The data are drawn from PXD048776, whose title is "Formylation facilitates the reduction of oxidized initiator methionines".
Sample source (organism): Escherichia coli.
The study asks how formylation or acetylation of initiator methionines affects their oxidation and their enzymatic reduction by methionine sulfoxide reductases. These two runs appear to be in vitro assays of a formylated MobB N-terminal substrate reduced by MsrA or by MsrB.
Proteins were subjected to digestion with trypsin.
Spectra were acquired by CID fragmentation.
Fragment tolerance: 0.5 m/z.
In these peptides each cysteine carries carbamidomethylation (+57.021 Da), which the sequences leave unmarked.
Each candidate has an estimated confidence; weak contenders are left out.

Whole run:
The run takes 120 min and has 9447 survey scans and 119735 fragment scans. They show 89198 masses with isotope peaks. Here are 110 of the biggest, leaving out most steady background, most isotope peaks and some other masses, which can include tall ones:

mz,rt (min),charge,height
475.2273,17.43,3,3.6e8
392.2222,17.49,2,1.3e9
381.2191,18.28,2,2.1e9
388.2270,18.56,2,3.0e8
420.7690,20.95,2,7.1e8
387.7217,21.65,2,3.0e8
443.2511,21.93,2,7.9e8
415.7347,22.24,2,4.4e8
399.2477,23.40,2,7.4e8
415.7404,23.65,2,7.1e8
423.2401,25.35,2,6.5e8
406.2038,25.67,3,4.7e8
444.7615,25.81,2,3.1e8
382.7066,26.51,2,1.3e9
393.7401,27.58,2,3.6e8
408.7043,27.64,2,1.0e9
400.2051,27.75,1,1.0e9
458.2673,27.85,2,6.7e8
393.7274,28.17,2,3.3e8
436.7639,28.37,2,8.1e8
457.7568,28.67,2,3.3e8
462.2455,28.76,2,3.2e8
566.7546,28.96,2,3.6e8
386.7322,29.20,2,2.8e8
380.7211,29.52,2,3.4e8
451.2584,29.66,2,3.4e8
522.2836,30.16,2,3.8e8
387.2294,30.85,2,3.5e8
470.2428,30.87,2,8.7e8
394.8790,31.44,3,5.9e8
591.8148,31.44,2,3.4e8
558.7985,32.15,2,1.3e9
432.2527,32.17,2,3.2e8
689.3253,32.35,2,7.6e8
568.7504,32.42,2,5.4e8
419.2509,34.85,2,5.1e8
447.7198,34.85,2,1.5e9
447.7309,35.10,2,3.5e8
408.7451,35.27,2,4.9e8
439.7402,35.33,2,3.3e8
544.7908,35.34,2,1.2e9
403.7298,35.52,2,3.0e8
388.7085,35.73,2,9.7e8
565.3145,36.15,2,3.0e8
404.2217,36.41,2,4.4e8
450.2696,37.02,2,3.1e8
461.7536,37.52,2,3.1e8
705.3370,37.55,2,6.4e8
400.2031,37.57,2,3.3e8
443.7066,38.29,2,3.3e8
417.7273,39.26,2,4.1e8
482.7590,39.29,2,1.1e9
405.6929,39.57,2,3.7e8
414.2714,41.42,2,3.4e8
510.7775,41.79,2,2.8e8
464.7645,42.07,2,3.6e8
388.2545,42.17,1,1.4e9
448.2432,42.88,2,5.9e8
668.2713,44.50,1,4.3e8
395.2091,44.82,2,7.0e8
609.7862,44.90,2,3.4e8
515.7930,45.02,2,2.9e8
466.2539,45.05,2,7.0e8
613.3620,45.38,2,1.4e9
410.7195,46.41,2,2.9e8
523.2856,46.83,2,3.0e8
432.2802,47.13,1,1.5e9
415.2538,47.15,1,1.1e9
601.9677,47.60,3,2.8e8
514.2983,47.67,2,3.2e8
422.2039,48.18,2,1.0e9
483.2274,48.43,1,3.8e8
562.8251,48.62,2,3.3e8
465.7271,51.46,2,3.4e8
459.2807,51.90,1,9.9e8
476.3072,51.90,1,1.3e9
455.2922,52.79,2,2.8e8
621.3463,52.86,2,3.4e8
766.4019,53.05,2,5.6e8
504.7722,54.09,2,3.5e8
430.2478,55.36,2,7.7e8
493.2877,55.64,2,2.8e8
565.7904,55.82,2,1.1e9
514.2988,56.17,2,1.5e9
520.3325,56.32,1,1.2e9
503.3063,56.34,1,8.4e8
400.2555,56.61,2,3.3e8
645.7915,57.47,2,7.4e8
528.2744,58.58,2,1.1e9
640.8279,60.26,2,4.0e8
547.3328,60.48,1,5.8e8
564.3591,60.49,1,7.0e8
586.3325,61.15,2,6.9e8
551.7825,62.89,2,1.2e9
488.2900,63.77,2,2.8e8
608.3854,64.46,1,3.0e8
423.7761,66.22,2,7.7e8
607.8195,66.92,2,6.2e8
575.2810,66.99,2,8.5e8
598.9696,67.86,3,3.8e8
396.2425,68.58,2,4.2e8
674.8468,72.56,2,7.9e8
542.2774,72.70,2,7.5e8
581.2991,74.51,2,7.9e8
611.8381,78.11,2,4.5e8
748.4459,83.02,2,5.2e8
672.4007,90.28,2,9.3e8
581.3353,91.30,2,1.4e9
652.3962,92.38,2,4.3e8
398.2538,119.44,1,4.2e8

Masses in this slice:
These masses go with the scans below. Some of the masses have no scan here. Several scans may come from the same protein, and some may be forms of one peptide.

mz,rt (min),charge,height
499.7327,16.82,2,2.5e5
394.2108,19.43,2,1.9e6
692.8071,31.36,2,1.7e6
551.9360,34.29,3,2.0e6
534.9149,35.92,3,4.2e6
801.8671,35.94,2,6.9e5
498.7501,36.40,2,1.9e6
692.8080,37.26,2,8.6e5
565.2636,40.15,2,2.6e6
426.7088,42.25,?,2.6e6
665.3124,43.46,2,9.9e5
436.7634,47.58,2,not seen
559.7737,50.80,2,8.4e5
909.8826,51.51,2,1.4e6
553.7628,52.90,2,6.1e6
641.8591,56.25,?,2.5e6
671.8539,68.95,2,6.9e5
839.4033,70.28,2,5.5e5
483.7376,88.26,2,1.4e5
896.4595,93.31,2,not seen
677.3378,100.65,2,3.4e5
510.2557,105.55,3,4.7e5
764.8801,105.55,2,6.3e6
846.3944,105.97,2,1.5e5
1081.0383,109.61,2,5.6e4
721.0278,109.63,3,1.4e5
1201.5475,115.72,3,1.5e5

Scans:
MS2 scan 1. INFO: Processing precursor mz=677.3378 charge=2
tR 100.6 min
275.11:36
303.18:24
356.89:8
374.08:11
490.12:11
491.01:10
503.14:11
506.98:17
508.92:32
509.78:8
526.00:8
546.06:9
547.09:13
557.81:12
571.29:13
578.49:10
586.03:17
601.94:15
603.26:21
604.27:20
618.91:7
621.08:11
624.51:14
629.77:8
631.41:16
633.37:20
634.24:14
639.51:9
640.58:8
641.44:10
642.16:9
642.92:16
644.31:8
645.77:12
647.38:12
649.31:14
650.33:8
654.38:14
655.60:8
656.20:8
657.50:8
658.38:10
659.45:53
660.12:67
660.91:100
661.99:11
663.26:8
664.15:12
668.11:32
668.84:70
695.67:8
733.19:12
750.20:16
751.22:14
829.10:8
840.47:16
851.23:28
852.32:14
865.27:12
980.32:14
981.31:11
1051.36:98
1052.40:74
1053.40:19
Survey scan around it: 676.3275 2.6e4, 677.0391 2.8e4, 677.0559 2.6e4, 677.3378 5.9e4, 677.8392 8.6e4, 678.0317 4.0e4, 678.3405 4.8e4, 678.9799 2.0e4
Top hit: [Delta:H(2)C(2)]-YIAETFLEDAR (moderate, 75%)
Peak identities: y(4) (490.12) | y(5) (603.26) | y(6) (750.20) | y(7) (851.23) | y(8) (980.32) | y(9) (1051.36) | y(9)²⁺ (526.00) | b(2) (303.18) | b(3) (374.08) | b(4) (503.14) | a(2) (275.11) | b(6)-H2O or y(6)-NH3 (733.19) | precursor-H2O²⁺ (668.11) | y(7) 13C (852.32) | y(9) 13C (1052.40)

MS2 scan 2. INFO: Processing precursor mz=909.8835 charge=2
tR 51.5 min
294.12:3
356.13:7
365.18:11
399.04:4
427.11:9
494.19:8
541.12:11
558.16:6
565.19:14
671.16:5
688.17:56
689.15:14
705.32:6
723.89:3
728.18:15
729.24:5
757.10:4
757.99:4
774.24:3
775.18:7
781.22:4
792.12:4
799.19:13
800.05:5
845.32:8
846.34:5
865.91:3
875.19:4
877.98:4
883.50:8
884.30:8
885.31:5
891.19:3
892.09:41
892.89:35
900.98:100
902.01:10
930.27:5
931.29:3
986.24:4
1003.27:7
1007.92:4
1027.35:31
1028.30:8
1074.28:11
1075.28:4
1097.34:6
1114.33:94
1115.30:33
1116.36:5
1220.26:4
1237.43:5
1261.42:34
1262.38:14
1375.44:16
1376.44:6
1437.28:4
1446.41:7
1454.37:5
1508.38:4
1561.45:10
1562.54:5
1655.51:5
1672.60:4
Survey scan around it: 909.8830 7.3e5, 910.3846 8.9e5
Top hit: QEDANFSNNAM[Dioxidation]AEAFK (high, 90%)
Peak identities: y(2) (294.12) | y(3) (365.18) | y(4) (494.19) | y(5) (565.19) | y(6) (728.18) | y(7) (799.19) | y(9) (1027.35) | y(10) (1114.33) | y(11) (1261.42) | y(12) (1375.44) | y(13) (1446.41) | y(13)²⁺ (723.89) | y(14) (1561.45) | b(5) (558.16) | b(7) (792.12) | b(13) (1454.37) | y(10)-NH3 (1097.34) | b(4)-NH3 (427.11) | b(5)-NH3 (541.12) | b(7)-H2O (774.24) | b(7)-NH3 (775.18) | b(9)-NH3 (1003.27) | b(10)-NH3 (1074.28) | b(11)-NH3 (1237.43) | b(14)-NH3 (1508.38) | b(15)-NH3 (1655.51) | b(6)-NH3 or y(12)²⁺ (688.17) | precursor-H2O²⁺ (900.98) | y(6) 13C (729.24) | y(7) 13C (800.05) | y(9) 13C (1028.30) | b(10)-NH3 13C (1075.28) | y(10) 13C (1115.30) | y(11) 13C (1262.38) | y(12) 13C (1376.44) | y(14) 13C (1562.54)

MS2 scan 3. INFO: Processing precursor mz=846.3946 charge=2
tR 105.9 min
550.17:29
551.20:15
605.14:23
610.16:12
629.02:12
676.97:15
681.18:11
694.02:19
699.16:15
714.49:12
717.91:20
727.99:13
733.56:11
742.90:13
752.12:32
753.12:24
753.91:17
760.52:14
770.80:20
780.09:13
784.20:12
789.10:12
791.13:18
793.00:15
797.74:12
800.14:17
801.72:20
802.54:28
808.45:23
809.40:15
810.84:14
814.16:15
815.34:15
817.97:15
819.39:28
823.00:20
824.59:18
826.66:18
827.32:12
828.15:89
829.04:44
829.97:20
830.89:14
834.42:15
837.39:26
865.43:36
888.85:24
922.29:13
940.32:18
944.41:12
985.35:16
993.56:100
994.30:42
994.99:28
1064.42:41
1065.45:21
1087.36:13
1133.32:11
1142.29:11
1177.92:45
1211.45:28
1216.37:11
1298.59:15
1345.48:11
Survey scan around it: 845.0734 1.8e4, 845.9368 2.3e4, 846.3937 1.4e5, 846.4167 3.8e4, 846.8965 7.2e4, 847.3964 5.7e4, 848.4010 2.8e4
Top hit: M[Dioxidation]TESFAQLFEESLK (high, 90%)
Peak identities: y(5) (605.14) | y(6) (752.12) | y(7) (865.43) | y(8) (993.56) | y(9) (1064.42) | y(10) (1211.45) | y(11) (1298.59) | b(6) (699.16) | b(7) (827.32) | b(8) (940.32) | b(9) (1087.36) | b(10) (1216.37) | b(11) (1345.48) | b(5)-H2O (610.16) | b(6)-H2O (681.18) | b(8)-H2O (922.29) | precursor-H2O²⁺ (837.39) | y(9) 13C (1065.45)

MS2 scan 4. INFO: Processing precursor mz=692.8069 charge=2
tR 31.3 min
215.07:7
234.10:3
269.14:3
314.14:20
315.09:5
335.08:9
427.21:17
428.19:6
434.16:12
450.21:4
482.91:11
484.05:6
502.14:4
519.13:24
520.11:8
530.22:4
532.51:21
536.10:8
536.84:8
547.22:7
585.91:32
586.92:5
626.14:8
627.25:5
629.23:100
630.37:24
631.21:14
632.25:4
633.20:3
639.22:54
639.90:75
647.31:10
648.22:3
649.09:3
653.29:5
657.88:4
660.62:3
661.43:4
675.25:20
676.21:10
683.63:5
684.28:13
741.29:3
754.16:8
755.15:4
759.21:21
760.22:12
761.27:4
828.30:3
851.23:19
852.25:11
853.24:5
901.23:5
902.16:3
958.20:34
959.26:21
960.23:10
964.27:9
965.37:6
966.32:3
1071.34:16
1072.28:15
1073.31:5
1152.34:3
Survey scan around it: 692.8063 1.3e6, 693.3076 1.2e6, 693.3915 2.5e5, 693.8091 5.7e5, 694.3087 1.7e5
Top hit: DVVIGM[Dioxidation]GACTDSK (high, 90%)
Peak identities: y(2) (234.10) | y(4) (450.21) | y(8) (901.23) | y(9) (958.20) | y(10) (1071.34) | y(11)²⁺ (585.91) | b(2) (215.07) | b(3) (314.14) | b(4) (427.21) | b(6) (647.31) | b(6)-H2O (629.23) | b(4) 13C (428.19) | b(6)-H2O 13C (630.37) | b(6) 13C (648.22) | y(8) 13C (902.16) | y(9) 13C (959.26)

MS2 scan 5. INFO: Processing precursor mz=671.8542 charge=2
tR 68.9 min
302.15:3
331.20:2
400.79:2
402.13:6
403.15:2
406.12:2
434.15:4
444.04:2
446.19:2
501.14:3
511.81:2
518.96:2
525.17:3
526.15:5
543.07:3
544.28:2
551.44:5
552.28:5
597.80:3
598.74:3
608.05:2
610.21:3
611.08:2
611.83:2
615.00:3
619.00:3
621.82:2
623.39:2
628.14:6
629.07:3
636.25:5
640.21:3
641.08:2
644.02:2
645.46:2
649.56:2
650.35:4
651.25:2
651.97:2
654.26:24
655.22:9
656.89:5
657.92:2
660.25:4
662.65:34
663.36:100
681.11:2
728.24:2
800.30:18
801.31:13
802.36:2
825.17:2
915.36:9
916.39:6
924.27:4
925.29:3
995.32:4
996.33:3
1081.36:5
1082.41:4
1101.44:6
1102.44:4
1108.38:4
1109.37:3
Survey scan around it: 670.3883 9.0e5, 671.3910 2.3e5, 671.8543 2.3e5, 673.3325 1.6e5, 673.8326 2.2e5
Top hit: QLGEDPW[Oxidation]VAIAK (moderate, 75%)
Peak identities: y(3) (331.20) | y(4) (402.13) | y(5) (501.14) | y(7) (800.30) | y(8) (915.36) | y(10) (1101.44) | b(5) (543.07) | b(6) (640.21) | b(5)-H2O (525.17) | b(5)-NH3 (526.15) | b(7)-NH3 (825.17) | b(8)-NH3 (924.27) | b(9)-NH3 (995.32) | b(10)-NH3 (1108.38) | precursor-H2O²⁺ (662.65) | y(4) 13C (403.15) | y(8) 13C (916.39) | b(8)-NH3 13C (925.29) | b(9)-NH3 13C (996.33) | y(10) 13C (1102.44) | b(10)-NH3 13C (1109.37)

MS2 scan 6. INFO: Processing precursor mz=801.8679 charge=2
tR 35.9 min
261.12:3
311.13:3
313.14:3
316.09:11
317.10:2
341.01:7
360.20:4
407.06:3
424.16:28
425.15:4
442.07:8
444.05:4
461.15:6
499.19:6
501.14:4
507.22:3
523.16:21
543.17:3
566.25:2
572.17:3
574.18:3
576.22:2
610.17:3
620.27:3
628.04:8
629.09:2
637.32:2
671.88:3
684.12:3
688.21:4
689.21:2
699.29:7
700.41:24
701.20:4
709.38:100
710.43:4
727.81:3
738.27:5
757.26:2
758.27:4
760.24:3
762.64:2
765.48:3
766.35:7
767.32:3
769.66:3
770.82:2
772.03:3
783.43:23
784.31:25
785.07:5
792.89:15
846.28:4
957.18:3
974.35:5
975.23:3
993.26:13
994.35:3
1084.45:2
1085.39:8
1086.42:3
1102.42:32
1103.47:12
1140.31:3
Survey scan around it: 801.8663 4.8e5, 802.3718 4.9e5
Top hit: ANPW[Dioxidation]QQFAETHNK (high, 90%)
Peak identities: y(2) (261.12) | y(4) (499.19) | y(6) (699.29) | y(7) (846.28) | y(7)²⁺ (424.16) | y(8) (974.35) | y(9) (1102.42) | y(11)²⁺ (709.38) | b(4) (501.14) | b(6) (757.26) | y(5)-H2O (610.17) | y(9)-H2O (1084.45) | y(9)-NH3 (1085.39) | y(11)-H2O²⁺ (700.41) | precursor-H2O²⁺ (792.89) | y(9) 13C (1103.47)

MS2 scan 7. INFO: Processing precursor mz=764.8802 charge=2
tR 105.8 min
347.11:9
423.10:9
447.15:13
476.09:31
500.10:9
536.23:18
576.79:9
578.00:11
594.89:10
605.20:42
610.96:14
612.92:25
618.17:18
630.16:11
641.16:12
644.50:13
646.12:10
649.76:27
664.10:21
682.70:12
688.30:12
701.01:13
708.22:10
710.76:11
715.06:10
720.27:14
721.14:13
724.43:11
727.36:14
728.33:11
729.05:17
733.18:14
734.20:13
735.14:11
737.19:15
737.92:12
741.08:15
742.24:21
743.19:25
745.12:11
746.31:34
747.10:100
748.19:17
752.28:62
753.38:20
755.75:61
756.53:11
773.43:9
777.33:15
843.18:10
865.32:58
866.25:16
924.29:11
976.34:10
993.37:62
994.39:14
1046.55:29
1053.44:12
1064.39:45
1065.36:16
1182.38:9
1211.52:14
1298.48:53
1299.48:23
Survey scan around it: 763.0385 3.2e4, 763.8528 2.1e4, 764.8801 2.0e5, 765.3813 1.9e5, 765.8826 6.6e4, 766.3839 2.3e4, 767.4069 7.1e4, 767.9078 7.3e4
Relative to scan 3, this peptide measures about 163.03 Da lighter. The peaks in common include scan 3's y(5), y(6), y(7), y(8), y(9), y(10) and y(11). Shifted by that mass: that scan's b(6) to 536.23 (b(5) here), b(7) to 664.10 (b(6) here), b(8) to 777.33 (b(7) here), b(9) to 924.29 (b(8) here), b(10) to 1053.44 (b(9) here).
Top hit: TESFAQLFEESLK (very high, 99%)
Peak identities: y(3) (347.11) | y(4) (476.09) | y(5) (605.20) | y(6) (752.28) | y(7) (865.32) | y(8) (993.37) | y(9) (1064.39) | y(10) (1211.52) | y(11) (1298.48) | y(11)²⁺ (649.76) | b(5) (536.23) | b(6) (664.10) | b(7) (777.33) | b(8) (924.29) | b(9) (1053.44) | b(10) (1182.38) | y(8)-NH3 (976.34) | b(4)-H2O (447.15) | b(6)-H2O (646.12) | precursor-H2O²⁺ (755.75) | y(6) 13C (753.38) | y(7) 13C (866.25) | y(8) 13C (994.39) | y(9) 13C (1065.36) | y(11) 13C (1299.48)

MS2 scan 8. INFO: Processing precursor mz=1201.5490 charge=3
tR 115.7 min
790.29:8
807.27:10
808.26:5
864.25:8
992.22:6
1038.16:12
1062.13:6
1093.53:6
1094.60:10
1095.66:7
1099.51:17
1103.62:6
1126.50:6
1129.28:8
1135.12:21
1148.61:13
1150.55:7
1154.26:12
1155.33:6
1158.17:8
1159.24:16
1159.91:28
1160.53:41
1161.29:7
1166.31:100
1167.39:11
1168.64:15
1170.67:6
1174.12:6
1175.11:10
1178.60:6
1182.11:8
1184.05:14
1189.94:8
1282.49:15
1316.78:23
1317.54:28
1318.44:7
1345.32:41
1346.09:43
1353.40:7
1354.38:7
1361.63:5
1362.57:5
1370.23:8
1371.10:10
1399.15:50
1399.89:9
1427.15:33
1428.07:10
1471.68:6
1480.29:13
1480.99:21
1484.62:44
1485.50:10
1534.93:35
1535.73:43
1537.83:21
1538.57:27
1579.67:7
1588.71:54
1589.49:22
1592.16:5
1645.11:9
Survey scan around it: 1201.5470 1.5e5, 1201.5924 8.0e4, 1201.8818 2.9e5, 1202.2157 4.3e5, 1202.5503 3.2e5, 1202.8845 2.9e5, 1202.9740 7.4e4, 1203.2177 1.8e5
Top hit: VTNLTDYGCFVEIEEGVEGLVHVSEM[Dioxidation]DWTNK (very low, 15%); or VTNLTDYGCFVEIEEGVEGLVHVSEMDW[Dioxidation]TNK (very low, 15%)
Peak identities for the first candidate: y(23)²⁺ (1370.23) | y(25)²⁺ (1480.29) | y(26)²⁺ (1537.83) | y(28)²⁺ (1645.11) | y(29)³⁺ (1135.12) | y(30)³⁺ (1168.64) | b(7) (807.27) | b(8) (864.25) | y(19)-H2O²⁺ (1093.53) | y(20)-H2O²⁺ (1158.17) | b(7)-NH3 (790.29) | b(21)-H2O²⁺ (1154.26)

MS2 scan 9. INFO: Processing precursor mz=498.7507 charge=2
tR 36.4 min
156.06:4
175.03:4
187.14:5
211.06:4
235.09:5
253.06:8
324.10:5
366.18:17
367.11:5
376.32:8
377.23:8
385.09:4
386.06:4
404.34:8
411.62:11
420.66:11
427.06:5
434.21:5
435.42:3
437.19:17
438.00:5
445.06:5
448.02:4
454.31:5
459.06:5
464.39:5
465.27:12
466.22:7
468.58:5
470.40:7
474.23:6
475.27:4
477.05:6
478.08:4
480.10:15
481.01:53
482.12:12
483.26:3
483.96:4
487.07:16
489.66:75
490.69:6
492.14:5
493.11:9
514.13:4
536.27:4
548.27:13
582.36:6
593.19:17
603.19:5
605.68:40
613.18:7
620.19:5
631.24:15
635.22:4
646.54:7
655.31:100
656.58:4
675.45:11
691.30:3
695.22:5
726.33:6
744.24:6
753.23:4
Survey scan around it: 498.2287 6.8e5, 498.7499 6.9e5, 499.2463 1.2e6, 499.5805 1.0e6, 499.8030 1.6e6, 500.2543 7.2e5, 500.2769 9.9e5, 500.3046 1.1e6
Top hit: VGSCGAVLPH (very high, 99%)
Peak identities: y(1) (156.06) | y(2) (253.06) | y(3) (366.18) | y(4) (465.27) | y(5) (536.27) | y(6) (593.19) | y(8)²⁺ (420.66) | b(7) (631.24) | b(8) (744.24) | y(2)-H2O (235.09) | y(8)-H2O²⁺ (411.62) | b(4)-H2O (386.06) | b(6)-H2O (514.13) | b(7)-H2O (613.18) | b(8)-H2O (726.33) | precursor-H2O²⁺ (489.66) | y(3) 13C (367.11)

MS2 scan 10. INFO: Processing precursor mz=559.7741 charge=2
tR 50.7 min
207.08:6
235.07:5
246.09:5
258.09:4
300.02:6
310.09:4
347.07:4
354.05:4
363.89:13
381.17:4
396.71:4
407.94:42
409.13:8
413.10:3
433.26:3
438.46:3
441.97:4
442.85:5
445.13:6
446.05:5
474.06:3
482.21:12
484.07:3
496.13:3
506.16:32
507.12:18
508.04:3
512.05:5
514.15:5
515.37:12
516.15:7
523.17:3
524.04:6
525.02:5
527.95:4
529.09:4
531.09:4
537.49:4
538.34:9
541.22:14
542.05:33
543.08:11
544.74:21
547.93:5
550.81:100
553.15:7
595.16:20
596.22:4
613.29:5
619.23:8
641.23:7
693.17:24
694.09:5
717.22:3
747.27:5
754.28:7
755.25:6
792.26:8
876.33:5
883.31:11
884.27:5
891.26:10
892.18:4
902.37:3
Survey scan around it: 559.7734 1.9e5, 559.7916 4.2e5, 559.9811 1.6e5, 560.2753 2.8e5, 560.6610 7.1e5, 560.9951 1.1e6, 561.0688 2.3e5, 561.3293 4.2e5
Top hit: QVVVWCDGR (high, 85%)
Peak identities: y(3) (347.07) | y(5) (693.17) | y(6) (792.26) | y(7) (891.26) | b(3)-NH3 (310.09) | b(5)-NH3 (595.16) | b(6)-H2O (754.28) | precursor-H2O²⁺ (550.81) | b(5)-NH3 13C (596.22) | y(5) 13C (694.09) | y(7) 13C (892.18)

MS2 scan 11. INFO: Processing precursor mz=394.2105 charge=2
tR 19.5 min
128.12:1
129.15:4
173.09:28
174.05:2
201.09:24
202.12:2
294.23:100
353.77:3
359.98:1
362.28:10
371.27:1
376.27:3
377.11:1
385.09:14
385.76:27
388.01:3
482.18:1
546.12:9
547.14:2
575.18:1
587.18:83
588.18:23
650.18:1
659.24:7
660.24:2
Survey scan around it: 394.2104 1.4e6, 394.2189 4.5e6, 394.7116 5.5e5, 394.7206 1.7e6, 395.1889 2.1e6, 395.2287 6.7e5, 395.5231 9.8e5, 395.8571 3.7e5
Top hit: unassigned

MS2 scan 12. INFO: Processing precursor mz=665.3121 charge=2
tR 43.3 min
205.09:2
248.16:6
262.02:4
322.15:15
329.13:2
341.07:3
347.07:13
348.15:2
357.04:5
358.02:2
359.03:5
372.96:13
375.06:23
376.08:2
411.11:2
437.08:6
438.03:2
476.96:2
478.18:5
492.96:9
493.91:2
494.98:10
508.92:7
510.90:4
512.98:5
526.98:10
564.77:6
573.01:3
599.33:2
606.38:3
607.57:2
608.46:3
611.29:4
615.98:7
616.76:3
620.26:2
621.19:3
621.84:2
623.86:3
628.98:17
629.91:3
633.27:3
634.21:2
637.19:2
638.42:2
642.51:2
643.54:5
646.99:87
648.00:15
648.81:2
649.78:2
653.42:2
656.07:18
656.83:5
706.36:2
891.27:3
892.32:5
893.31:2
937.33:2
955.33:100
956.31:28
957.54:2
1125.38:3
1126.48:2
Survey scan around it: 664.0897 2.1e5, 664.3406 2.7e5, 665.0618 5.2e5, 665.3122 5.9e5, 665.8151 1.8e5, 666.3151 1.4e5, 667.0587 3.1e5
Top hit: GM[Oxidation]GIPSCSIYTK (very high, 99%)
Peak identities: y(2) (248.16) | y(3) (411.11) | y(5) (611.29) | y(8) (955.33) | y(8)²⁺ (478.18) | y(10) (1125.38) | b(2) (205.09) | b(3) (262.02) | b(4) (375.06) | b(4)-H2O (357.04) | a(4) (347.07) | precursor-H2O²⁺ (656.07) | b(4)-H2O 13C (358.02) | b(4) 13C (376.08) | y(8) 13C (956.31) | y(10) 13C (1126.48)

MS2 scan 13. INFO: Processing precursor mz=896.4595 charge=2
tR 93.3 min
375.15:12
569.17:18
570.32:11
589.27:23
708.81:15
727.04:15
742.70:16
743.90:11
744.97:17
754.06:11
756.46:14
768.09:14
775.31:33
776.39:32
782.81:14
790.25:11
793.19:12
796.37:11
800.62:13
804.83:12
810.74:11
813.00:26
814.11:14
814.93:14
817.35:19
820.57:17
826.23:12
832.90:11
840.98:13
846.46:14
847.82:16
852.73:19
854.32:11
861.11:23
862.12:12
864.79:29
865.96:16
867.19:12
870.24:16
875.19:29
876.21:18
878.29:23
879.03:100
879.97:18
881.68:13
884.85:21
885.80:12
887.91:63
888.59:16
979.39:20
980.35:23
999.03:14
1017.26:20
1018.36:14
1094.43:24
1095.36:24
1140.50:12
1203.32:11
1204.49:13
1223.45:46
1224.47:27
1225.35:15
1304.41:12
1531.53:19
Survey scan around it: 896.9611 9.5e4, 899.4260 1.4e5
Top hit: VALDAVEDGFGETLLSR (very high, 99%)
Peak identities: y(3) (375.15) | y(5) (589.27) | y(7) (775.31) | y(9) (979.39) | y(10) (1094.43) | y(11) (1223.45) | b(6) (569.17) | b(9) (870.24) | b(10) (1017.26) | b(12) (1203.32) | b(13) (1304.41) | b(10) 13C (1018.36) | y(11) 13C (1224.47)

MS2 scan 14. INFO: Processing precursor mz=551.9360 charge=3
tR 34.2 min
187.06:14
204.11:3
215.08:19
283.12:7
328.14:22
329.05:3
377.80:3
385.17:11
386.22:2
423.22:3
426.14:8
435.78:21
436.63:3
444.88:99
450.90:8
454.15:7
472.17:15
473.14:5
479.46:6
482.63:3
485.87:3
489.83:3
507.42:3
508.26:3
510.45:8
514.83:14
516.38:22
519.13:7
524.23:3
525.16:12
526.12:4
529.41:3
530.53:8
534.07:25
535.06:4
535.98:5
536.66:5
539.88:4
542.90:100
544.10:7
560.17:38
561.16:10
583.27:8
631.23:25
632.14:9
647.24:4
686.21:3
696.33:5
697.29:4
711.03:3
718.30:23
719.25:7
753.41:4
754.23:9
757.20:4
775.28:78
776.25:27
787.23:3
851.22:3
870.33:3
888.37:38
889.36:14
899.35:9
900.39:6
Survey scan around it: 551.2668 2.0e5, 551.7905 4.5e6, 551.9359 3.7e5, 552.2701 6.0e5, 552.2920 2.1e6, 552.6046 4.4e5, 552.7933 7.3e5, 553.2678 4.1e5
Top hit: unidentified

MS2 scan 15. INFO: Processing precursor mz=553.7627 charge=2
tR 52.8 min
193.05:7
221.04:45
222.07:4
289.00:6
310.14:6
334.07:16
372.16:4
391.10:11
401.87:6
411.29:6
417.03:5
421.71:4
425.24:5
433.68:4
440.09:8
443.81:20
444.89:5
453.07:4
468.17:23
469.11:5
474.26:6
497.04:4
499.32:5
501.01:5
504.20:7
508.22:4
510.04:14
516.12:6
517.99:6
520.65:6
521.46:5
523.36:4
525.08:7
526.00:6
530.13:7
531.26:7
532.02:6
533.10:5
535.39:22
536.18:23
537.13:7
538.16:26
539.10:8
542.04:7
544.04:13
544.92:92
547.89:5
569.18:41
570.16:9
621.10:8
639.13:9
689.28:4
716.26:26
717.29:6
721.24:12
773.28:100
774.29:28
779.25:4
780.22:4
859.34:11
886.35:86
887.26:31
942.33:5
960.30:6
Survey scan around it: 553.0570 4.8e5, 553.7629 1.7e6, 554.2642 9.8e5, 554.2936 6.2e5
Top hit: GM[Dioxidation]LGFTGTYK (high, 90%)
Peak identities: y(2) (310.14) | y(3) (411.29) | y(4) (468.17) | y(5) (569.18) | y(6) (716.26) | y(7) (773.28) | y(8) (886.35) | y(8)²⁺ (443.81) | b(2) (221.04) | b(3) (334.07) | b(4) (391.10) | b(5) (538.16) | b(6) (639.13) | b(9) (960.30) | b(6)-H2O (621.10) | b(8)-H2O (779.25) | b(9)-H2O (942.33) | a(2) (193.05) | precursor-H2O²⁺ (544.92) | y(4) 13C (469.11) | b(5) 13C (539.10) | y(5) 13C (570.16) | y(6) 13C (717.29) | y(7) 13C (774.29) | y(8) 13C (887.26)

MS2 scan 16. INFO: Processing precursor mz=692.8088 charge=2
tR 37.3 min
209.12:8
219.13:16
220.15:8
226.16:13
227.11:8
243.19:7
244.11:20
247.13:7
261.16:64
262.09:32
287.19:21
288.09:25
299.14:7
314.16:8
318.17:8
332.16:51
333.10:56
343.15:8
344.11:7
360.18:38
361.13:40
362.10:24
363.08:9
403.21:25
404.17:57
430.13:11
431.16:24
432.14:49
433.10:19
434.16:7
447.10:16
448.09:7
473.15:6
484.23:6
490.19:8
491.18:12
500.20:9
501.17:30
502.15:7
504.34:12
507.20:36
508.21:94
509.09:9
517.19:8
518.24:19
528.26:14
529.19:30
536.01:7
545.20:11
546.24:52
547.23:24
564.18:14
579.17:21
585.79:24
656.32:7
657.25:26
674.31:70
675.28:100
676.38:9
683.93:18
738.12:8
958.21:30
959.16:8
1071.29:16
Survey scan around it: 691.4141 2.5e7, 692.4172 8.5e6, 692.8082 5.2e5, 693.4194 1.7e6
Top hit: no reliable match

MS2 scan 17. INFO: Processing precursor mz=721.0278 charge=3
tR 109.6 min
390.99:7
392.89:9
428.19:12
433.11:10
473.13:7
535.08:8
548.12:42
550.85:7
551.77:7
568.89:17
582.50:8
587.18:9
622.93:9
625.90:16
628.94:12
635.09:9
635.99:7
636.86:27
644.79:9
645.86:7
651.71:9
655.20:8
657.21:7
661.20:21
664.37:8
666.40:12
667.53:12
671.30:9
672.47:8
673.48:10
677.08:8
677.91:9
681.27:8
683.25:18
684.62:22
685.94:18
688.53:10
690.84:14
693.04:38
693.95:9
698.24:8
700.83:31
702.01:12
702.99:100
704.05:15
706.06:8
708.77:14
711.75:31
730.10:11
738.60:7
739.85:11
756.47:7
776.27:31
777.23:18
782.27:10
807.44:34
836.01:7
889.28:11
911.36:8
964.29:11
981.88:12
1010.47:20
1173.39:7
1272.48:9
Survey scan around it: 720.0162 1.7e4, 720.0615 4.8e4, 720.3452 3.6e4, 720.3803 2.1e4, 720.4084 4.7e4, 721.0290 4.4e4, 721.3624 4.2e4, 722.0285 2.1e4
Top hit: VVNVGDVVEVM[Dioxidation]VLDIDEER (high, 90%)
Peak identities: y(3) (433.11) | y(4) (548.12) | y(5) (661.20) | y(6) (776.27) | y(7) (889.28) | y(10)²⁺ (625.90) | y(12)²⁺ (739.85) | y(17)²⁺ (981.88) | b(7) (683.25) | b(8) (782.27) | b(9) (911.36) | b(10) (1010.47) | b(11) (1173.39) | b(11)²⁺ (587.18) | b(12) (1272.48) | b(12)²⁺ (636.86) | b(13)²⁺ (693.04) | b(15)²⁺ (807.44) | y(11)-H2O²⁺ (681.27) | a(7) (655.20) | y(6) 13C (777.23)

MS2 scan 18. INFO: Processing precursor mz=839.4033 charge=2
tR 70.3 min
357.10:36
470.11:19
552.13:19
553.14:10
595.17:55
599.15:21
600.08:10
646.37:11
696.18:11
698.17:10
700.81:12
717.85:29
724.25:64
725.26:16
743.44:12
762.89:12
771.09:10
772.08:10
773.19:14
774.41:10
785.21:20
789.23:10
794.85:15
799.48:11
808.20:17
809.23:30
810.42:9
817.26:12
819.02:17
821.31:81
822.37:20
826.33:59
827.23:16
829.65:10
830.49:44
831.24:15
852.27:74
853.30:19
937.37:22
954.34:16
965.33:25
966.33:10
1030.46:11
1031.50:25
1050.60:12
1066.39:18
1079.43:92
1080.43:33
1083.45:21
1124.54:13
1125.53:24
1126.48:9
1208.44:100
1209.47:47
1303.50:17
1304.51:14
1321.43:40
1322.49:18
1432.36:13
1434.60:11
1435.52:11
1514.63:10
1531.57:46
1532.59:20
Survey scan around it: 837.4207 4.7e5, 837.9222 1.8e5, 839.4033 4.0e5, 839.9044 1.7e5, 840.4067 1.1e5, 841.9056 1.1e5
Top hit: DQLLENLQEGM[Dioxidation]EVK (high, 85%)
Peak identities: y(5) (595.17) | y(6) (724.25) | y(7) (852.27) | y(8) (965.33) | y(9) (1079.43) | y(10) (1208.44) | y(11) (1321.43) | y(12) (1434.60) | y(12)²⁺ (717.85) | b(3) (357.10) | b(4) (470.11) | b(5) (599.15) | b(7) (826.33) | b(8) (954.34) | b(9) (1083.45) | b(11) (1303.50) | b(13) (1531.57) | b(6)-NH3 (696.18) | b(7)-NH3 (809.23) | b(8)-NH3 (937.37) | b(9)-NH3 (1066.39) | b(13)-NH3 (1514.63) | precursor-H2O²⁺ (830.49) | b(5) 13C (600.08) | y(6) 13C (725.26) | b(7)-NH3 13C (810.42) | b(7) 13C (827.23) | y(7) 13C (853.30) | y(8) 13C (966.33) | y(9) 13C (1080.43) | y(10) 13C (1209.47) | y(11) 13C (1322.49) | y(12) 13C (1435.52) | b(13) 13C (1532.59)

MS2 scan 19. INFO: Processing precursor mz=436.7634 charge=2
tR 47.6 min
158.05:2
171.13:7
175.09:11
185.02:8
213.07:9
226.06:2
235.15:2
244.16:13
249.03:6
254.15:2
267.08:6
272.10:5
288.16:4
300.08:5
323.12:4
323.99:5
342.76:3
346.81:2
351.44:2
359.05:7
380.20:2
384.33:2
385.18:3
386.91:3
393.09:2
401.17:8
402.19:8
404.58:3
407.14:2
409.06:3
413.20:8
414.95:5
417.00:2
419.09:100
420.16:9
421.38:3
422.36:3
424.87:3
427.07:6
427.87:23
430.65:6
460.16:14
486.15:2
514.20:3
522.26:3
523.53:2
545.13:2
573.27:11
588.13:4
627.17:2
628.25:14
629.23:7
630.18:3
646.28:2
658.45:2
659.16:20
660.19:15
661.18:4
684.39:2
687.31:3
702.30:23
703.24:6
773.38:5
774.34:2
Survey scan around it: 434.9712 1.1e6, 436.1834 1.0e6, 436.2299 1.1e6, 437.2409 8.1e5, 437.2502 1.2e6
Top hit: VAELTALR (very high, 99%)
Peak identities: y(1) (175.09) | y(2) (288.16) | y(3) (359.05) | y(4) (460.16) | y(5) (573.27) | y(6) (702.30) | y(7) (773.38) | b(3) (300.08) | b(4) (413.20) | b(5) (514.20) | y(1)-NH3 (158.05) | y(6)-H2O (684.39) | a(3) (272.10) | a(4) (385.18) | precursor-H2O²⁺ (427.87) | y(6) 13C (703.24) | y(7) 13C (774.34)

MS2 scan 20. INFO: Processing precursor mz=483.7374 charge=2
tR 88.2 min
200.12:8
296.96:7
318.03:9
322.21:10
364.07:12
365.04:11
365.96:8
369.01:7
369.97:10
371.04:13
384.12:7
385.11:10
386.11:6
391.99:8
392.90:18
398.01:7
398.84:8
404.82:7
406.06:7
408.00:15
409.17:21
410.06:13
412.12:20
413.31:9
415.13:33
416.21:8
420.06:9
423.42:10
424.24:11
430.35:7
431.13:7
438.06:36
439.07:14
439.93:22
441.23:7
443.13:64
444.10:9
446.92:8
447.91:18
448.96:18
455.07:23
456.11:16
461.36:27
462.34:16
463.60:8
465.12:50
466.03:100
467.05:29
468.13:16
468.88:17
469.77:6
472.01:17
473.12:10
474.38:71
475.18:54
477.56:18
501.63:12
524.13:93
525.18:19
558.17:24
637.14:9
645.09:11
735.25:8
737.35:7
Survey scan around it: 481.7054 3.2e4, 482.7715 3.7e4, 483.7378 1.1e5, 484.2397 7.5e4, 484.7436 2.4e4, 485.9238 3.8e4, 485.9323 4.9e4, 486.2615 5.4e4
Top hit: [Gln->pyro-Glu]-QAFIDSFR (high, 95%)
Peak identities: y(2) (322.21) | y(3) (409.17) | y(4) (524.13) | y(5) (637.14) | b(4) (443.13) | b(5) (558.17) | b(6) (645.09) | precursor-H2O²⁺ (474.38) | b(4) 13C (444.10) | y(4) 13C (525.18)

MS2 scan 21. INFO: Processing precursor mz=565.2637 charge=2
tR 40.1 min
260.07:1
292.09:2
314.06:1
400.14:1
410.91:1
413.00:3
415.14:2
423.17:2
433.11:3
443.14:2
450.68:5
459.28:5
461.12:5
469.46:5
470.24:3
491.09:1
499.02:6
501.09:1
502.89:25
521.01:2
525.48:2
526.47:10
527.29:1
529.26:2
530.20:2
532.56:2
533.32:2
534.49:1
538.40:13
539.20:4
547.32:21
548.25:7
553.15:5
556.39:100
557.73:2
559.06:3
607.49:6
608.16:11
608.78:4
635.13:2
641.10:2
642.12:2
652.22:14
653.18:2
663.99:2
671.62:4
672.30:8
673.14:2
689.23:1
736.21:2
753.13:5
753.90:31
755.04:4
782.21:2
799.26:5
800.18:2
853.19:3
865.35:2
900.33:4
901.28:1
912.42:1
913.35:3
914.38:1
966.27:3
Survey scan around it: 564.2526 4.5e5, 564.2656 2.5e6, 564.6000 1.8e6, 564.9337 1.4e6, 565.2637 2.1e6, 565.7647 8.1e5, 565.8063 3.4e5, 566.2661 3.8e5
Top hit: QTTFNDM[Dioxidation]IK (high, 90%)
Peak identities: y(3) (423.17) | y(4) (538.40) | y(5) (652.22) | y(6) (799.26) | y(7) (900.33) | y(7)²⁺ (450.68) | b(4)-NH3 (461.12) | b(7)-NH3 (853.19) | b(8)-NH3 (966.27) | precursor-H2O²⁺ (556.39) | y(4) 13C (539.20) | y(5) 13C (653.18) | y(6) 13C (800.18) | y(7) 13C (901.28)

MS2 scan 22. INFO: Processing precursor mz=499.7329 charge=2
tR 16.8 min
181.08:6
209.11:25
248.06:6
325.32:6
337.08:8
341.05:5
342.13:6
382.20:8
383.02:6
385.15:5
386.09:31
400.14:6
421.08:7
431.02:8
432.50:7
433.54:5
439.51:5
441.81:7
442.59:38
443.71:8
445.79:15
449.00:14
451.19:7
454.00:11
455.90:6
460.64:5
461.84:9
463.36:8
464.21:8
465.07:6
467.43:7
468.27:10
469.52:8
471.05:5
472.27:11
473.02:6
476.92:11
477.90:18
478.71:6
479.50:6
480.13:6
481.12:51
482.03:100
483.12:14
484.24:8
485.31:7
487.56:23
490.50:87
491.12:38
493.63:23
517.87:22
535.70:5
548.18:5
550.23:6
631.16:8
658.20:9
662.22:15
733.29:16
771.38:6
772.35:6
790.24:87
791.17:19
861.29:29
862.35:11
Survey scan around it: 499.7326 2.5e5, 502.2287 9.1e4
Top hit: HAGANVGCGR (very high, 99%)
Peak identities: y(4) (449.00) | y(5) (548.18) | y(6) (662.22) | y(7) (733.29) | y(8) (790.24) | y(9) (861.29) | b(2) (209.11) | b(4) (337.08) | b(5) (451.19) | b(6) (550.23) | b(3)-H2O (248.06) | a(2) (181.08) | y(4)-H2O or y(9)²⁺ (431.02) | precursor-H2O²⁺ (490.50) | y(8) 13C (791.17) | y(9) 13C (862.35)

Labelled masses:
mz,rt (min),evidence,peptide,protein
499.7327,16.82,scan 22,HAGANVGCGR,rpmA
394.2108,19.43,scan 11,unknown,-
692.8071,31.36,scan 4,DVVIGM[Dioxidation]GACTDSK,deoD
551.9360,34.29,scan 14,unknown,-
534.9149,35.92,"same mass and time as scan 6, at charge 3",ANPW[Dioxidation]QQFAETHNK,rpsA
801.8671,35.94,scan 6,ANPW[Dioxidation]QQFAETHNK,rpsA
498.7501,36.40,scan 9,VGSCGAVLPH,deoD
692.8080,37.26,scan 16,unknown,-
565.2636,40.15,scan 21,QTTFNDM[Dioxidation]IK,deoD
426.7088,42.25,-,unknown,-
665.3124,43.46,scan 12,GM[Oxidation]GIPSCSIYTK,deoD
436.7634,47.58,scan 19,VAELTALR,tyrA
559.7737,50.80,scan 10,QVVVWCDGR,tyrA
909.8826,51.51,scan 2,QEDANFSNNAM[Dioxidation]AEAFK,rpsA
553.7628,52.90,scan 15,GM[Dioxidation]LGFTGTYK,deoD
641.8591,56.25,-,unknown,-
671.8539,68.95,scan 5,QLGEDPW[Oxidation]VAIAK (uncertain),"rpsA, if the peptide is right"
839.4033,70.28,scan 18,DQLLENLQEGM[Dioxidation]EVK,rpsA
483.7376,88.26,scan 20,[Gln->pyro-Glu]-QAFIDSFR,tyrA
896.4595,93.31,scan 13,VALDAVEDGFGETLLSR,rpsA
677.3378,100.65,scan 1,[Delta:H(2)C(2)]-YIAETFLEDAR (uncertain),"deoD, if the peptide is right"
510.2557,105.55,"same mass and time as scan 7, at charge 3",TESFAQLFEESLK,rpsA
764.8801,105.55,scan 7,TESFAQLFEESLK,rpsA
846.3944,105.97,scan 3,M[Dioxidation]TESFAQLFEESLK,rpsA
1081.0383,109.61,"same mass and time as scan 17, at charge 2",VVNVGDVVEVM[Dioxidation]VLDIDEER,rpsA
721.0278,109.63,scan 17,VVNVGDVVEVM[Dioxidation]VLDIDEER,rpsA
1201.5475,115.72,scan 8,VTNLTDYGCFVEIEEGVEGLVHVSEM[Dioxidation]DWTNK (only a guess),"rpsA, if the peptide is right"

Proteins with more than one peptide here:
- Scans 2, 3, 6, 7, 13, 17 and 18: 7 peptides of Small ribosomal subunit protein bS1 (rpsA, P0AG69). These scans cover residues 1-14, 70-86, 183-196, 321-339, 351-363 and 537-552 of its 557 residues. Scans 5 and 8 may belong here too.
- Scans 4, 9, 12, 15 and 21: 5 peptides of Purine nucleoside phosphorylase DeoD-type (deoD, P0ABP9). These scans cover residues 45-54, 64-75, 89-98, 103-115 and 219-227 of its 239 residues. Scan 1 may belong here too.
- Scans 10, 19 and 20: 3 peptides of T-protein (tyrA, P07023). These scans cover residues 2-9, 210-218 and 337-344 of its 373 residues.